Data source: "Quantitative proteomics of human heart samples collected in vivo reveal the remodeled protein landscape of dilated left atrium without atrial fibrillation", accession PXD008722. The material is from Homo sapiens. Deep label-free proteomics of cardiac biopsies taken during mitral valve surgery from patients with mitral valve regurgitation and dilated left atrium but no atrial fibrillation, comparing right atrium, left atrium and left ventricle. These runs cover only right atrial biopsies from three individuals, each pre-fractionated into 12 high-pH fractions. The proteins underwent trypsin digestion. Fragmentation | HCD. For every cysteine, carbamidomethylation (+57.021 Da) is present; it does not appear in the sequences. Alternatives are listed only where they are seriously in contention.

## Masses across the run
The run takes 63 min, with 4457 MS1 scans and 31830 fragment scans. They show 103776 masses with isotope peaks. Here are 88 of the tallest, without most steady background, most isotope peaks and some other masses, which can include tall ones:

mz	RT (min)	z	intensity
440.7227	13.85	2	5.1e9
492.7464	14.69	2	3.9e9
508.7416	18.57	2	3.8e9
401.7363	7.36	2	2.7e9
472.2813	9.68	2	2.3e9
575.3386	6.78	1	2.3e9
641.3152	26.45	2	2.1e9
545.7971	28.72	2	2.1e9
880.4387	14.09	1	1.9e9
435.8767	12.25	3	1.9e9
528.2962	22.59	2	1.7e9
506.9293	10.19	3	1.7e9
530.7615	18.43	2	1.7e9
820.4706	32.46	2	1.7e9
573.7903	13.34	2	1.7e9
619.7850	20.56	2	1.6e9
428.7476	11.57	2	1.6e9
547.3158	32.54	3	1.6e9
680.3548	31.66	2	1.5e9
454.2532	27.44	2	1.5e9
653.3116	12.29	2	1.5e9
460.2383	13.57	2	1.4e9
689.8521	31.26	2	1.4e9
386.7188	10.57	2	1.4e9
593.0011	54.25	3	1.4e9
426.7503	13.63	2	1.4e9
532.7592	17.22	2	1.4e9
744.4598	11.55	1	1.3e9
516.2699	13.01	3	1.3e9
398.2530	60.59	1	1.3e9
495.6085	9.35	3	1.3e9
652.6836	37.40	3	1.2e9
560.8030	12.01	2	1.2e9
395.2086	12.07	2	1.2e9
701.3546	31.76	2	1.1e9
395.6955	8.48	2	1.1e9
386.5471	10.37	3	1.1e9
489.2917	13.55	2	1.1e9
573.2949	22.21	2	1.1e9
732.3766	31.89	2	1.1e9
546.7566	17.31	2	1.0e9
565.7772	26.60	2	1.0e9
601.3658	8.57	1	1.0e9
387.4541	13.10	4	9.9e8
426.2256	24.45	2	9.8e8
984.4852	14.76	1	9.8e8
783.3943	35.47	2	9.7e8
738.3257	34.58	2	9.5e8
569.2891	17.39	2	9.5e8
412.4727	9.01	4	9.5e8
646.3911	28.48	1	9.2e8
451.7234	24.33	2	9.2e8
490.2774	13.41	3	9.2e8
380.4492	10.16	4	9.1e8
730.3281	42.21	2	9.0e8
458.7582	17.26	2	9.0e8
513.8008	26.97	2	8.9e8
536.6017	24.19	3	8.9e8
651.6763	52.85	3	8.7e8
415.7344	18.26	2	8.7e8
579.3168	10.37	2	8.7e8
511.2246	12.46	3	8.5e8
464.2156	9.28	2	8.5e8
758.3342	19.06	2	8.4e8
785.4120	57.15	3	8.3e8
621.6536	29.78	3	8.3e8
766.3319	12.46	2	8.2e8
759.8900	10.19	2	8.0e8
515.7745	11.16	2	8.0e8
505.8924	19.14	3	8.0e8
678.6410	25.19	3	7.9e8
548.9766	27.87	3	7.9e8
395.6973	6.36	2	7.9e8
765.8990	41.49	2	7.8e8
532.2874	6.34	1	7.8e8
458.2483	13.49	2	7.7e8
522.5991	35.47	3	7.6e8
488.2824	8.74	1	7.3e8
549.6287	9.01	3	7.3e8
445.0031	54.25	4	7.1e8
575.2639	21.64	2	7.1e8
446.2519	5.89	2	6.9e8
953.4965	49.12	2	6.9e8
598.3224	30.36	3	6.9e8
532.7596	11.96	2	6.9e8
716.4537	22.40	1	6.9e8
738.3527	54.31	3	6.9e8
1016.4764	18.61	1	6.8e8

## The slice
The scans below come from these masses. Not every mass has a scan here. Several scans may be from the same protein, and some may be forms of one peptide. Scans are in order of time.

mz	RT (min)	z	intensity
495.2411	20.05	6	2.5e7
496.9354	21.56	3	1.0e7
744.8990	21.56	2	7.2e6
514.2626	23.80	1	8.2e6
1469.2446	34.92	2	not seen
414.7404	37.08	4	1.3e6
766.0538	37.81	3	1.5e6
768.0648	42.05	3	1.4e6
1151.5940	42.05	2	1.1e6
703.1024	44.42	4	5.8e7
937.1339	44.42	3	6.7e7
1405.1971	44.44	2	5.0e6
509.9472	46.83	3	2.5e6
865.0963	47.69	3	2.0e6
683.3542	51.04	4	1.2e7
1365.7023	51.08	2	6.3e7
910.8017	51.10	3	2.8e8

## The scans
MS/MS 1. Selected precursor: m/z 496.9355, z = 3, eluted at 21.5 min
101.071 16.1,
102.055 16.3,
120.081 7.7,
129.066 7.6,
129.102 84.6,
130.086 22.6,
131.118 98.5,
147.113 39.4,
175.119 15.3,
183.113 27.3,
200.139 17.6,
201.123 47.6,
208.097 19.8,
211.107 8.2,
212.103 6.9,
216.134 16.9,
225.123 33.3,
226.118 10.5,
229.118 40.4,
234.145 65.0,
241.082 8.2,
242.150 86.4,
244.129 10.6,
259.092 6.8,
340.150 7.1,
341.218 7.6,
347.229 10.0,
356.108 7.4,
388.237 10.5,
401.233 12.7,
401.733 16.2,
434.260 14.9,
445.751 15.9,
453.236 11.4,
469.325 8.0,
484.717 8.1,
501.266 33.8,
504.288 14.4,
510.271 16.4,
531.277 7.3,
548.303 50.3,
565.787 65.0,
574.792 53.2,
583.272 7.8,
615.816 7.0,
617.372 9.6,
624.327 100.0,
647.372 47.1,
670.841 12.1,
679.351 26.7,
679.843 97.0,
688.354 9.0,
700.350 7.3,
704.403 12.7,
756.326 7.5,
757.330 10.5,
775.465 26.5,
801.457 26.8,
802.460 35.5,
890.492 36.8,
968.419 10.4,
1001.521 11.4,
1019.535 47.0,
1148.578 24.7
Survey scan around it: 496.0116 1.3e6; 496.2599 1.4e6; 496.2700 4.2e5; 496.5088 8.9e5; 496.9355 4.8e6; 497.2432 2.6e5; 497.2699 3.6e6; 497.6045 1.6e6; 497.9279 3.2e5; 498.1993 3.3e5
Proposed peptides: {"LQVEEDKVNSLSK": 0.99}
Protein: Myosin-6 (MYH6, P13533)
Matched peaks:
imm(Q): 101.07
imm(E): 102.06
y1-H2O: 129.10
y1-NH3: 130.09
y1: 147.11
int. SL-H2O: 183.11
int. SL: 201.12
int. VE-H2O: 211.11
y2-H2O: 216.13
b2-NH3: 225.12
int. VE: 229.12
y2: 234.15
int. EE-H2O: 241.08
b2: 242.15
int. DK: 244.13
int. EE: 259.09
b3: 341.22
y3: 347.23
y7++: 388.24
y4: 434.26
y8++: 445.75
b4-NH3: 453.24
y9-H2O++: 501.27
y9++: 510.27
y5-NH3: 531.28
y5: 548.30
y10-H2O++: 565.79
y10++: 574.79
y11-NH3++: 615.82
y11++: 624.33
y6: 647.37
y12-H2O++: 679.35
y12-NH3++: 679.84
y12++: 688.35
y7: 775.47
y8: 890.49
y9-H2O: 1001.52
y9: 1019.54
y10: 1148.58

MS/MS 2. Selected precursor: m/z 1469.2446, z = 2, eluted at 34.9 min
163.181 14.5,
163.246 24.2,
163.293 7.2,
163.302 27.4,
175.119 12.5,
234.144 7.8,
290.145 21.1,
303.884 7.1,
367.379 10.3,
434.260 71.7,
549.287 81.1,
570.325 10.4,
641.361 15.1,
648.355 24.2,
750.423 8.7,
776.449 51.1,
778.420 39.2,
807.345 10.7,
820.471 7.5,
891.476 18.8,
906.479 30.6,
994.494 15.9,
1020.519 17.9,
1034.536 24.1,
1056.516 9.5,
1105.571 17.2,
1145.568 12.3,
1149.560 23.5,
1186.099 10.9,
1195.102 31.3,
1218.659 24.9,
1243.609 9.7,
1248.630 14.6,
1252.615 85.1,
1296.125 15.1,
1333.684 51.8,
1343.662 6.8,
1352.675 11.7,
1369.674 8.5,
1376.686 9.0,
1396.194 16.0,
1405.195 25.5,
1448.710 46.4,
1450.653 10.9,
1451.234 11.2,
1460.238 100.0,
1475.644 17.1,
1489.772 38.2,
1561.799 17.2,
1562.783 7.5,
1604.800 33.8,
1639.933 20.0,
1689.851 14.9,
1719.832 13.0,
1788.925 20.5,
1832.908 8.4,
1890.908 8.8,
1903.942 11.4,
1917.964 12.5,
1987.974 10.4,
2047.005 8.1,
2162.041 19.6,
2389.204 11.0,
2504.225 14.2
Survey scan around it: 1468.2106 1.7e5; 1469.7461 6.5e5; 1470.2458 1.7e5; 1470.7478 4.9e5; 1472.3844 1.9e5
Proposed peptides: {"KALQEAHQQALDDLQVEEDKVN[+0.9840]SLSK": 0.99}
Protein: Myosin-6 (MYH6, P13533)
Matched peaks:
y2: 234.14
y4: 434.26
y5: 549.29
b5: 570.33
b6: 641.36
y6: 648.36
a7: 750.42
y7: 776.45
b7: 778.42
y8: 891.48
b8: 906.48
y9: 1020.52
b9: 1034.54
b10: 1105.57
b20++: 1145.57
y10: 1149.56
b21-H2O++: 1186.10
b21++: 1195.10
b11: 1218.66
b22-H2O++: 1243.61
y11: 1248.63
b22++: 1252.62
b23++: 1296.13
b12: 1333.68
b24-H2O++: 1343.66
b24++: 1352.68
y24++: 1369.67
y12: 1376.69
b25++: 1396.19
y25++: 1405.20
b13: 1448.71
parent-H2O++: 1460.24
y13: 1489.77
b14: 1561.80
y14: 1604.80
b15: 1689.85
y15: 1719.83
b16: 1788.93
y16: 1832.91
y17: 1903.94
b17: 1917.96
b18: 2047.01
b19: 2162.04
b21: 2389.20
b22: 2504.23

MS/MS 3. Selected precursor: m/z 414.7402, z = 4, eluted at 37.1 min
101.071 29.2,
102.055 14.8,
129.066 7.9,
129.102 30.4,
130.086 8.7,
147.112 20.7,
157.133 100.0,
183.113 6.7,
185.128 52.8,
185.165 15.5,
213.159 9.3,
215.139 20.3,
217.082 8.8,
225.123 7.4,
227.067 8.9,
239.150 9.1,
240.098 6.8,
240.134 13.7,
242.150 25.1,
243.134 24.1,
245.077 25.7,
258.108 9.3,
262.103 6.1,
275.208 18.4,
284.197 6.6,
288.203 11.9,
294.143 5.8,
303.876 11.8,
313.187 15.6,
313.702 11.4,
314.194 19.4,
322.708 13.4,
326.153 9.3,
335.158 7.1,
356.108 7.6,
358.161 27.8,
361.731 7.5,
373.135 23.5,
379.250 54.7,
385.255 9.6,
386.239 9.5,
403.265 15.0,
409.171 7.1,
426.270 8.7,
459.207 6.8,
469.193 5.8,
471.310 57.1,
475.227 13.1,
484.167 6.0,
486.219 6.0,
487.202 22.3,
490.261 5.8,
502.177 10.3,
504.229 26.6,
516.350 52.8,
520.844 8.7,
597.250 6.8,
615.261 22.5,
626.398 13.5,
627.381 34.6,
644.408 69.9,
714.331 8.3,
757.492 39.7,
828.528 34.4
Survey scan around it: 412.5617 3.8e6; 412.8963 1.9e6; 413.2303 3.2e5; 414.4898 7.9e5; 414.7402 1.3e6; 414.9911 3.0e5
Proposed peptides: {"IEDEQVLALQLQKK with an M+1 precursor": 0.99}
Protein: Myosin-6 (MYH6, P13533)
Matched peaks:
imm(Q): 101.07
imm(E): 102.06
y1-H2O: 129.10
y1-NH3: 130.09
y1: 147.11
int. LA-CO: 157.13
int. LA: 185.13
int. VL-CO: 185.17
int. VL: 213.16
a2: 215.14
int. ED-CO: 217.08
b2-H2O: 225.12
int. ED-H2O: 227.07
int. EQ-H2O: 240.10
int. LQ: 242.15
b2: 243.13
int. ED: 245.08
int. EQ: 258.11
y2: 275.21
int. VLA: 284.20
int. ALQ: 313.19
y5-NH3++: 314.19
y5++: 322.71
b3: 358.16
int. DEQ: 373.14
y6++: 379.25
y3-H2O: 385.26
y3-NH3: 386.24
y3: 403.27
int. LALQ: 426.27
a4: 459.21
b4-H2O: 469.19
y8++: 471.31
b4: 487.20
int. EDEQ: 502.18
y4: 516.35
y9++: 520.84
b5-H2O: 597.25
b5: 615.26
y5-NH3: 627.38
y5: 644.41
b6: 714.33
y6: 757.49
y7: 828.53

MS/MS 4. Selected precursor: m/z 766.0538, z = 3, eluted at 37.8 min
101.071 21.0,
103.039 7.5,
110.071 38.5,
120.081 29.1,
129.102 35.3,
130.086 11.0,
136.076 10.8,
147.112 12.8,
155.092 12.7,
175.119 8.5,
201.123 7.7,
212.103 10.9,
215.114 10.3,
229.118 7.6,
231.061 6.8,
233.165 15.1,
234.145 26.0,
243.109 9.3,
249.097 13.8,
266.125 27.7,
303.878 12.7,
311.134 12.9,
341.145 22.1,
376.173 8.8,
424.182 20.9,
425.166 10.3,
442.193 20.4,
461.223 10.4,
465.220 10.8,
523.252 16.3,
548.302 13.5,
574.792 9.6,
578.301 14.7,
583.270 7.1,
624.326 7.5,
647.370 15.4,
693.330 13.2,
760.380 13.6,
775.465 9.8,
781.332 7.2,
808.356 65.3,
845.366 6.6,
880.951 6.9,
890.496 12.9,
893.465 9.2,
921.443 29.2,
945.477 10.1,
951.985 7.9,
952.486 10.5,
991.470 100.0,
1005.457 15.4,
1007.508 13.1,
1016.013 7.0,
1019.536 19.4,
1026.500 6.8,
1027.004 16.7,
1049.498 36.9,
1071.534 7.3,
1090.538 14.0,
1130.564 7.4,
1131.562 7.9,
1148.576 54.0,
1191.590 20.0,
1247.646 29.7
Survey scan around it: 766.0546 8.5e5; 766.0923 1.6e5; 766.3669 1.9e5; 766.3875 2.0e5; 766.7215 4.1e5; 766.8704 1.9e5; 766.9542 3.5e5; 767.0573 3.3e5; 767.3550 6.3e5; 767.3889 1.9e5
Against scan 1, this peptide measures about 807.35 Da heavier. The peaks in common include that scan's y1, y2, y5, y6, y7, y8, y9 and y11++. Moved by the same mass: that scan's b2 to 1049.50 (b9 here), b3 to 1148.58 (b10 here).
Proposed peptides: {"HQQALDDLQVEEDKVNSLSK": 0.99}
Protein: Myosin-6 (MYH6, P13533)
Matched peaks:
imm(Q): 101.07
imm(H): 110.07
y1-H2O: 129.10
y1-NH3: 130.09
y1: 147.11
int. SL: 201.12
int. LD: 229.12
int. DD: 231.06
y2: 234.15
b2-NH3: 249.10
b2: 266.13
b3-H2O: 376.17
b8++: 461.22
b4: 465.22
y5: 548.30
b10++: 574.79
b5: 578.30
y11++: 624.33
y6: 647.37
b6: 693.33
parent-NH3+++: 760.38
y7: 775.47
b7: 808.36
y8: 890.50
b8: 921.44
y17++: 951.99
y17++ 13C: 952.49
y18-NH3++: 1007.51
y18++: 1016.01
y9: 1019.54
b9: 1049.50
y19-NH3++: 1071.53
b10-H2O: 1130.56
b10-H2O 13C: 1131.56
b10: 1148.58
y11: 1247.65

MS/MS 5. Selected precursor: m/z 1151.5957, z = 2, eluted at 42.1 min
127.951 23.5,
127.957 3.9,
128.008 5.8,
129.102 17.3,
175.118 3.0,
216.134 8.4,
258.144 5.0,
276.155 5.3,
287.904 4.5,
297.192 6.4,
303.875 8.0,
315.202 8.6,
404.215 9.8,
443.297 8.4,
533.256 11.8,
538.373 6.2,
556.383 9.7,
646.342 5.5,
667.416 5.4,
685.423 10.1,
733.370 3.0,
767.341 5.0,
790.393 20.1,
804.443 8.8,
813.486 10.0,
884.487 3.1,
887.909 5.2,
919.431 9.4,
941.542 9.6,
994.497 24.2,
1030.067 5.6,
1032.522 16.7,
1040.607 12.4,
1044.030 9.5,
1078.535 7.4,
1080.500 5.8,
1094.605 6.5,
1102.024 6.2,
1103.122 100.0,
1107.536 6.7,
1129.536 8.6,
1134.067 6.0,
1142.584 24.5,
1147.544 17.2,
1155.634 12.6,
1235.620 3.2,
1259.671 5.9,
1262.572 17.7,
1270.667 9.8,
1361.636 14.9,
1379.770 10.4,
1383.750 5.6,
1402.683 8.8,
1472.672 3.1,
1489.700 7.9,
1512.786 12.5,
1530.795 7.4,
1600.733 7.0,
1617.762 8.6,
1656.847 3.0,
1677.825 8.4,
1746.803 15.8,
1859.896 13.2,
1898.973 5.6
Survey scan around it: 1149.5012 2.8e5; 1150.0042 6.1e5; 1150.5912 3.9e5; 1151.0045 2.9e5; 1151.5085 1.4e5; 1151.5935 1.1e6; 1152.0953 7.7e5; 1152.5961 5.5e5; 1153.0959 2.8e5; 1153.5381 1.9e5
Proposed peptides: {"SKVKLEQQVDDLEGSLEQEK": 0.99}
Protein: Myosin-6 (MYH6, P13533)
Matched peaks:
y1-H2O: 129.10
b2: 216.13
y2-H2O: 258.14
y2: 276.16
b3-H2O: 297.19
b3: 315.20
y3: 404.22
b4: 443.30
y4: 533.26
b5-H2O: 538.37
b5: 556.38
y5: 646.34
b6-H2O: 667.42
b6: 685.42
y6: 733.37
y7: 790.39
b7: 813.49
y8: 919.43
b8: 941.54
y17++: 994.50
y9: 1032.52
b9: 1040.61
y18++: 1044.03
b19++: 1078.54
y10-H2O: 1129.54
parent-H2O++: 1142.58
y10: 1147.54
b10: 1155.63
y11: 1262.57
b11: 1270.67
y12: 1361.64
b12: 1383.75
y13-NH3: 1472.67
y13: 1489.70
b13: 1512.79
y14-NH3: 1600.73
y14: 1617.76
b15: 1656.85
y15: 1746.80
y16: 1859.90
b17: 1898.97

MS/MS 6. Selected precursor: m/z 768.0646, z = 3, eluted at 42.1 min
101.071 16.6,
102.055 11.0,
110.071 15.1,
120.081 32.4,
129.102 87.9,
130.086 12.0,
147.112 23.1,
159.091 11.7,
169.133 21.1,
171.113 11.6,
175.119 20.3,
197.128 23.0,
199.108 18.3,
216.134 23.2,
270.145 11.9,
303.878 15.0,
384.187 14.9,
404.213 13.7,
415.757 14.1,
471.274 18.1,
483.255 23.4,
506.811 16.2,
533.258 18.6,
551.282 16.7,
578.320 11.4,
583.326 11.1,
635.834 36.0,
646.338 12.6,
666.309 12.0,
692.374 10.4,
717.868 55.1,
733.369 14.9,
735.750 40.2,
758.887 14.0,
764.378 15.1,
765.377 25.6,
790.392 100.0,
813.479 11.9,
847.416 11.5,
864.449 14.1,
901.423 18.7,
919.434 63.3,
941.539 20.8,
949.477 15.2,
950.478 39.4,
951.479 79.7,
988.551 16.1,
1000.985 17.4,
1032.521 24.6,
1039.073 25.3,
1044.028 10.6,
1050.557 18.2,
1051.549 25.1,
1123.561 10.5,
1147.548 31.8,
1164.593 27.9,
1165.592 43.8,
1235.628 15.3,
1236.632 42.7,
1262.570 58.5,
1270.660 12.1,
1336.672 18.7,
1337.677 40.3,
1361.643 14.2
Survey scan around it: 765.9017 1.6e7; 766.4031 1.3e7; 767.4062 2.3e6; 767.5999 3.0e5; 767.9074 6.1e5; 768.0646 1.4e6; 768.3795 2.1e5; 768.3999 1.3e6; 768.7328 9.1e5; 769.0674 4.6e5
Same neutral mass as scan 5, in a different charge state and at about the same time. Shared peaks include scan 5's y6, y7, y8, y9, y10, y11, y12 and y18++.
Proposed peptides: {"SKVKLEQQVDDLEGSLEQEK": 0.99}
Protein: Myosin-6 (MYH6, P13533)
Matched peaks:
imm(Q): 101.07
imm(E): 102.06
y1-H2O: 129.10
y1-NH3: 130.09
y1: 147.11
b2-NH3: 199.11
b2: 216.13
y3: 404.21
b8++: 471.27
y4: 533.26
b10++: 578.32
b11++: 635.83
y5: 646.34
b12++: 692.37
y6: 733.37
y7: 790.39
b7: 813.48
y8-H2O: 901.42
y8: 919.43
b8: 941.54
y9: 1032.52
y18++: 1044.03
y10: 1147.55
y11: 1262.57
b11: 1270.66
y12: 1361.64

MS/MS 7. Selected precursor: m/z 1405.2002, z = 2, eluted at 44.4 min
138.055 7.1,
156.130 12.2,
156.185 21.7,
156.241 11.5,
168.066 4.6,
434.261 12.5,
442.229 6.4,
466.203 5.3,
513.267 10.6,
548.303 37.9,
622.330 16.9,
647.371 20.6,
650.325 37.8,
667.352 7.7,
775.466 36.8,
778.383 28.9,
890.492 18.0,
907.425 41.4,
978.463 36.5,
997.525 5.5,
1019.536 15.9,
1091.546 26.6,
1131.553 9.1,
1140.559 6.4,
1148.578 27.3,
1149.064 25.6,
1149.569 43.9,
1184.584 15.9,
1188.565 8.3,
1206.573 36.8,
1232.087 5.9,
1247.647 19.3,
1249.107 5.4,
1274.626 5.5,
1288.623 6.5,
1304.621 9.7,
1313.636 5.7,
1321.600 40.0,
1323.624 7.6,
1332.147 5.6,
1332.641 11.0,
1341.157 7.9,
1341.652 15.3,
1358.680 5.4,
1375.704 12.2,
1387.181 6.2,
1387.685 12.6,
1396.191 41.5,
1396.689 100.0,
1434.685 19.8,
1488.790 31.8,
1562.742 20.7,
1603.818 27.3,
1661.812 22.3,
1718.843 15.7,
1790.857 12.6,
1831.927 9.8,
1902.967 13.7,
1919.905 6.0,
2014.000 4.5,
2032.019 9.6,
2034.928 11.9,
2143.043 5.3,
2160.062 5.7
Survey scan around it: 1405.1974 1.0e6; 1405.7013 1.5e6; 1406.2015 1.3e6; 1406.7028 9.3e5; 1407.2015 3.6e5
Compared with scan 2, the neutral mass is about 128.09 Da lighter. The peaks in common include scan 2's y4. Moved by the same mass, divided by the ion's charge: scan 2's b5 to 442.23 (b4 here), b6 to 513.27 (b5 here), b7 to 650.33 (b6 here), b8 to 778.38 (b7 here), b22++ to 1188.57 (b21++ here).
Proposed peptides: {"ALQEAHQQ[+0.9840]ALDDLQVEEDKVNSLSK": 0.99}
Protein: Myosin-6 (MYH6, P13533)
Matched peaks:
y4: 434.26
b4: 442.23
int. QEAH: 466.20
b5: 513.27
y5: 548.30
a6: 622.33
y6: 647.37
b6: 650.33
y7: 775.47
b7: 778.38
y8: 890.49
b8: 907.43
b9: 978.46
y9: 1019.54
b10: 1091.55
b20++: 1131.55
y20-NH3++: 1140.56
y10: 1148.58
y20++: 1149.06
y20++ 13C: 1149.57
y21++: 1184.58
b21++: 1188.57
b11: 1206.57
b22++: 1232.09
y11: 1247.65
y22++: 1249.11
b23++: 1288.62
y23-NH3++: 1304.62
b12: 1321.60
b24-NH3++: 1323.62
b24++: 1332.15
b24++ 13C: 1332.64
y12-NH3: 1358.68
y12: 1375.70
parent-H2O++: 1396.19
parent-NH3++: 1396.69
b13: 1434.69
y13: 1488.79
b14: 1562.74
y14: 1603.82
b15: 1661.81
y15: 1718.84
b16: 1790.86
y16: 1831.93
y17: 1902.97
b17: 1919.91
y18-H2O: 2014.00
y18: 2032.02
b18: 2034.93
y19-NH3: 2143.04
y19: 2160.06

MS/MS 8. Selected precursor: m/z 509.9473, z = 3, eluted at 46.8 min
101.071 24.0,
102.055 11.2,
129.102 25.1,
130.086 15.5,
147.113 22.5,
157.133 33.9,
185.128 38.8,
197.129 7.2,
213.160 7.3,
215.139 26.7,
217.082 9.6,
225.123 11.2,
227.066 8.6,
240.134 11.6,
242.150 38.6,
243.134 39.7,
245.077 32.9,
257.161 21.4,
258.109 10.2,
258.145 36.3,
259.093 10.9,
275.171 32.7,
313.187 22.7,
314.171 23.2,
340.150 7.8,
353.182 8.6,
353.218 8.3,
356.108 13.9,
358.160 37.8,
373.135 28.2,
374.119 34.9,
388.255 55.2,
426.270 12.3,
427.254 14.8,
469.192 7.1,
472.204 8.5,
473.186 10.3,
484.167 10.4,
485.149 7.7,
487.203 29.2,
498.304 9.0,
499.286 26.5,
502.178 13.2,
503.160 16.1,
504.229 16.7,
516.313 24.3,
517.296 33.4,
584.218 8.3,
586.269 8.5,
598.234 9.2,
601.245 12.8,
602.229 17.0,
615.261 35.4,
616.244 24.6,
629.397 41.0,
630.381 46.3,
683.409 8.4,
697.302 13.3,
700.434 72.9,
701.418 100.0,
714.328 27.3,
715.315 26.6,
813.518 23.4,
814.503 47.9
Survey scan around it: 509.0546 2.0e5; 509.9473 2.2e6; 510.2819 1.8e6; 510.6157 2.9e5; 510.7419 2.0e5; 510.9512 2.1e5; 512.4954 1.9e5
Proposed peptides: {"IEDEQ[+0.9840]VLALQLQK": 0.65, "IEDEQVLALQ[+0.9840]LQK": 0.20}
Same sequence; the site is what is uncertain.
Protein: Myosin-6 (MYH6, P13533)
Matched peaks, assuming the first:
imm(Q): 101.07
imm(E): 102.06
y1-H2O: 129.10
y1-NH3: 130.09
y1: 147.11
int. LA-CO: 157.13
int. LA: 185.13
int. VL: 213.16
a2: 215.14
int. ED-CO: 217.08
b2-H2O: 225.12
int. ED-H2O: 227.07
int. LQ: 242.15
b2: 243.13
int. ED: 245.08
y2-H2O: 257.16
y2-NH3: 258.15
int. EQ[+0.9840]: 259.09
y2: 275.17
int. ALQ: 313.19
b3-H2O: 340.15
int. EDE-H2O: 356.11
b3: 358.16
int. EDE: 374.12
y3: 388.26
int. LALQ: 426.27
b4-H2O: 469.19
int. DEQ[+0.9840]V: 473.19
b4: 487.20
y4-H2O: 498.30
y4-NH3: 499.29
int. EDEQ[+0.9840]: 503.16
y4: 516.31
b5-H2O: 598.23
b5: 616.24
y5: 629.40
y6-NH3: 683.41
b6-H2O: 697.30
y6: 700.43
b6: 715.32
y7: 813.52

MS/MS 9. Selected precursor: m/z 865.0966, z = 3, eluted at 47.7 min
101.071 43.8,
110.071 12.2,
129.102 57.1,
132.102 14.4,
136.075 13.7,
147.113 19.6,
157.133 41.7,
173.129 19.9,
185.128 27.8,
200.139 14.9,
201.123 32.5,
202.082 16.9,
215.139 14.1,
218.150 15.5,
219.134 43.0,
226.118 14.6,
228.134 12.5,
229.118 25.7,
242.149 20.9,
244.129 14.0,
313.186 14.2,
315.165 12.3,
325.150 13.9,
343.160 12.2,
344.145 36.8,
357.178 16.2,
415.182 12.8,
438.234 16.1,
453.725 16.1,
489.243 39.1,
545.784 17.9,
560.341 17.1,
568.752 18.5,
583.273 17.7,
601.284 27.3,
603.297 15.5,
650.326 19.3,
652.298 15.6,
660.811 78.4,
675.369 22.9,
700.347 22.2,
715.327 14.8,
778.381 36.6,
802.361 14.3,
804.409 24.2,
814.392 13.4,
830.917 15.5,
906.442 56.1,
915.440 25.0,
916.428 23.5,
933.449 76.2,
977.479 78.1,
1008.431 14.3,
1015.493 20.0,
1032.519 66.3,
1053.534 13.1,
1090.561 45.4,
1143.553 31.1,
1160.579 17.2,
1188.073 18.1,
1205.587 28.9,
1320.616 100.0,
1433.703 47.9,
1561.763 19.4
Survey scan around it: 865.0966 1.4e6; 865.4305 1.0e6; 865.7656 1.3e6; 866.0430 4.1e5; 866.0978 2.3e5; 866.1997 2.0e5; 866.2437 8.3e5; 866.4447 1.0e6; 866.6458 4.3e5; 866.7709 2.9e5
Proposed peptides: {"ALQEAHQQALDDLQVEEDKVNSL": 0.99}
Protein: Myosin-6 (MYH6, P13533)
Matched peaks:
imm(Q): 101.07
imm(H): 110.07
y1: 132.10
a2: 157.13
b2: 185.13
int. QV-CO: 200.14
y2-H2O: 201.12
int. NS: 202.08
y2: 219.13
int. QV: 228.13
int. LD: 229.12
int. LQ: 242.15
int. DK: 244.13
b3: 313.19
y3-H2O: 315.17
int. LDD: 344.15
int. DLQ: 357.18
int. ALDD: 415.18
b8++: 453.73
b9++: 489.24
b10++: 545.78
y5: 560.34
b11++: 603.30
b6: 650.33
b12-NH3++: 652.30
b12++: 660.81
y6: 675.37
b7: 778.38
y7: 804.41
b15++: 830.92
b8: 906.44
y8-H2O: 915.44
y8-NH3: 916.43
y8: 933.45
b9: 977.48
y9-NH3: 1015.49
y9: 1032.52
b10: 1090.56
y10-NH3: 1143.55
y10: 1160.58
b21++: 1188.07
b11: 1205.59
b12: 1320.62
b13: 1433.70
b14: 1561.76

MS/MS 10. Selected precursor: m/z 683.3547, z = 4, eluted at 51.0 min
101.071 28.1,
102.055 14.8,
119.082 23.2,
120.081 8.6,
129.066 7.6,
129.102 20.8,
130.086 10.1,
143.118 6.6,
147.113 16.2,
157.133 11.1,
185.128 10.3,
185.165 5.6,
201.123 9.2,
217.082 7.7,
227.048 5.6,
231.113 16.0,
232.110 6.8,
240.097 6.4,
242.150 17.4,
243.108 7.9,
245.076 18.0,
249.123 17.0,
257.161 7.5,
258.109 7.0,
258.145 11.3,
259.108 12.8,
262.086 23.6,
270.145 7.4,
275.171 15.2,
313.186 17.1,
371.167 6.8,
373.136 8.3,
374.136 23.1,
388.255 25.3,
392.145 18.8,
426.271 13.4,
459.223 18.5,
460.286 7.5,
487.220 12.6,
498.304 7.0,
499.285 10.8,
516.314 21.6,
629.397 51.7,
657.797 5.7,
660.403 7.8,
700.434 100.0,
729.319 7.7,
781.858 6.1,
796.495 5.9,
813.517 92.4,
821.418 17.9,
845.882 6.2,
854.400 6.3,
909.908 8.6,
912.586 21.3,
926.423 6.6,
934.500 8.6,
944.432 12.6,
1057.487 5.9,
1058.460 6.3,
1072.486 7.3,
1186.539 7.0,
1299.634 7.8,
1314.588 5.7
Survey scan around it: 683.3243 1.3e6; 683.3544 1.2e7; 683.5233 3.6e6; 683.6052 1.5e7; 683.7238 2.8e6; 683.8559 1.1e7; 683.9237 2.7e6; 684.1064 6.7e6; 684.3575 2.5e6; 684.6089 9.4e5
Proposed peptides: {"EFDINQQNSKIEDEQVLALQLQK": 0.90}
Protein: Myosin-6 (MYH6, P13533)
Matched peaks:
imm(Q): 101.07
a1: 102.06
imm(F): 120.08
y1-H2O: 129.10
y1-NH3: 130.09
y1: 147.11
int. LA-CO: 157.13
int. LA: 185.13
int. ED-CO: 217.08
int. EQ-H2O: 240.10
int. LQ: 242.15
int. NQ: 243.11
int. ED: 245.08
a2: 249.12
y2-H2O: 257.16
int. EQ: 258.11
y2-NH3: 258.15
b2-H2O: 259.11
y2: 275.17
int. ALQ: 313.19
int. NQQ: 371.17
int. DEQ: 373.14
b3-H2O: 374.14
y3: 388.26
b3: 392.15
int. LALQ: 426.27
b4-H2O: 487.22
y4-H2O: 498.30
y4-NH3: 499.29
y4: 516.31
y5: 629.40
y6: 700.43
b6-H2O: 729.32
y7-NH3: 796.50
y7: 813.52
b14++: 845.88
b15++: 909.91
y8: 912.59
b9-H2O: 1058.46
b10-H2O: 1186.54
b11-H2O: 1299.63

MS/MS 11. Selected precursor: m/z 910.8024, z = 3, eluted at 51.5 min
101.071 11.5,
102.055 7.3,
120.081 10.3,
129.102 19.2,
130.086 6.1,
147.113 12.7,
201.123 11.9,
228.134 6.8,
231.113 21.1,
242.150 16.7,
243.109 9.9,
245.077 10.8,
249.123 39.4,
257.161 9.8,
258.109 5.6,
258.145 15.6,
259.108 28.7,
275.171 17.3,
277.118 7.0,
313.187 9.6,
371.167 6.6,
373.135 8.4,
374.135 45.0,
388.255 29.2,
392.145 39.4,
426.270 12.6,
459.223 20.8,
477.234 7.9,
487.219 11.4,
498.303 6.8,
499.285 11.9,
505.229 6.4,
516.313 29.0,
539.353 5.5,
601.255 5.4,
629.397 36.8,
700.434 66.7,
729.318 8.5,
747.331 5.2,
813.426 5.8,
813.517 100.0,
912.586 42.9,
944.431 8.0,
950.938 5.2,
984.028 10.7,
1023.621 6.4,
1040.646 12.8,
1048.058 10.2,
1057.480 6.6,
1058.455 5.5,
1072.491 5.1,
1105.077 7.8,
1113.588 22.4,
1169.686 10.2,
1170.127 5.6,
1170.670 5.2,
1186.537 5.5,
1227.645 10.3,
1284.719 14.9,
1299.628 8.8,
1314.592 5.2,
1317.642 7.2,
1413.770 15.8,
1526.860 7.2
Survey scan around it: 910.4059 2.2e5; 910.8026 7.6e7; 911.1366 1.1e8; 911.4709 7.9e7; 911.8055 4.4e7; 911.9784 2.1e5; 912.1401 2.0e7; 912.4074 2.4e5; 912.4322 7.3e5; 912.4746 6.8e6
Same neutral mass as scan 10, at another charge and at about the same time. The peaks in common include scan 10's y1, y2, y3, y4, y5, y6, y7 and y8.
Proposed peptides: {"EFDINQQNSKIEDEQVLALQLQK": 0.99}
Protein: Myosin-6 (MYH6, P13533)
Matched peaks:
imm(Q): 101.07
a1: 102.06
imm(F): 120.08
y1-H2O: 129.10
y1-NH3: 130.09
y1: 147.11
int. IN: 228.13
int. LQ: 242.15
int. NQ: 243.11
int. ED: 245.08
a2: 249.12
y2-H2O: 257.16
int. EQ: 258.11
y2-NH3: 258.15
b2-H2O: 259.11
y2: 275.17
b2: 277.12
int. ALQ: 313.19
int. NQQ: 371.17
int. DEQ: 373.14
b3-H2O: 374.14
y3: 388.26
b3: 392.15
int. LALQ: 426.27
a4: 477.23
b4-H2O: 487.22
y4-H2O: 498.30
y4-NH3: 499.29
b4: 505.23
y4: 516.31
b5-H2O: 601.26
y5: 629.40
y6: 700.43
b6-H2O: 729.32
b6: 747.33
y7: 813.52
y8: 912.59
b16-NH3++: 950.94
y17-NH3++: 984.03
y9-NH3: 1023.62
y9: 1040.65
y18-NH3++: 1048.06
b9-H2O: 1058.46
y19-NH3++: 1105.08
y19++: 1113.59
y10: 1169.69
y20++: 1170.13
b10-H2O: 1186.54
y21++: 1227.65
y11: 1284.72
b11-H2O: 1299.63
b11: 1317.64

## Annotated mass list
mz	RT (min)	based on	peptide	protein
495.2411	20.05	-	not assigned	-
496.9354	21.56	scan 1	LQVEEDKVNSLSK	MYH6
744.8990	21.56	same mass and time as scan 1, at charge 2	LQVEEDKVNSLSK	MYH6
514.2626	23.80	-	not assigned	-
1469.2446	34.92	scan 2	KALQEAHQQALDDLQVEEDKVN[+0.9840]SLSK	MYH6
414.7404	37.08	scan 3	IEDEQVLALQLQKK with an M+1 precursor	MYH6
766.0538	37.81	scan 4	HQQALDDLQVEEDKVNSLSK	MYH6
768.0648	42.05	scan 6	SKVKLEQQVDDLEGSLEQEK	MYH6
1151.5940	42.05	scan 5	SKVKLEQQVDDLEGSLEQEK	MYH6
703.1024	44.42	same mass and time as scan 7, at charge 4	ALQEAHQQ[+0.9840]ALDDLQVEEDKVNSLSK	MYH6
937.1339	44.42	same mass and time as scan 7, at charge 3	ALQEAHQQ[+0.9840]ALDDLQVEEDKVNSLSK	MYH6
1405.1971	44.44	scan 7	ALQEAHQQ[+0.9840]ALDDLQVEEDKVNSLSK	MYH6
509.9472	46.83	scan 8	IEDEQ[+0.9840]VLALQLQK (site uncertain)	MYH6
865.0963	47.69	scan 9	ALQEAHQQALDDLQVEEDKVNSL	MYH6
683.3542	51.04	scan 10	EFDINQQNSKIEDEQVLALQLQK	MYH6
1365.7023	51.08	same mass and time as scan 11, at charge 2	EFDINQQNSKIEDEQVLALQLQK	MYH6
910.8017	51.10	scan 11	EFDINQQNSKIEDEQVLALQLQK	MYH6

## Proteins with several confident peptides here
- Scans 1, 2, 3, 4, 5, 6, 7, 8, 9, 10 and 11: 9 peptides of Myosin-6 (MYH6, P13533). These scans cover residues 999-1044 and 1086-1109 of its 1939 residues.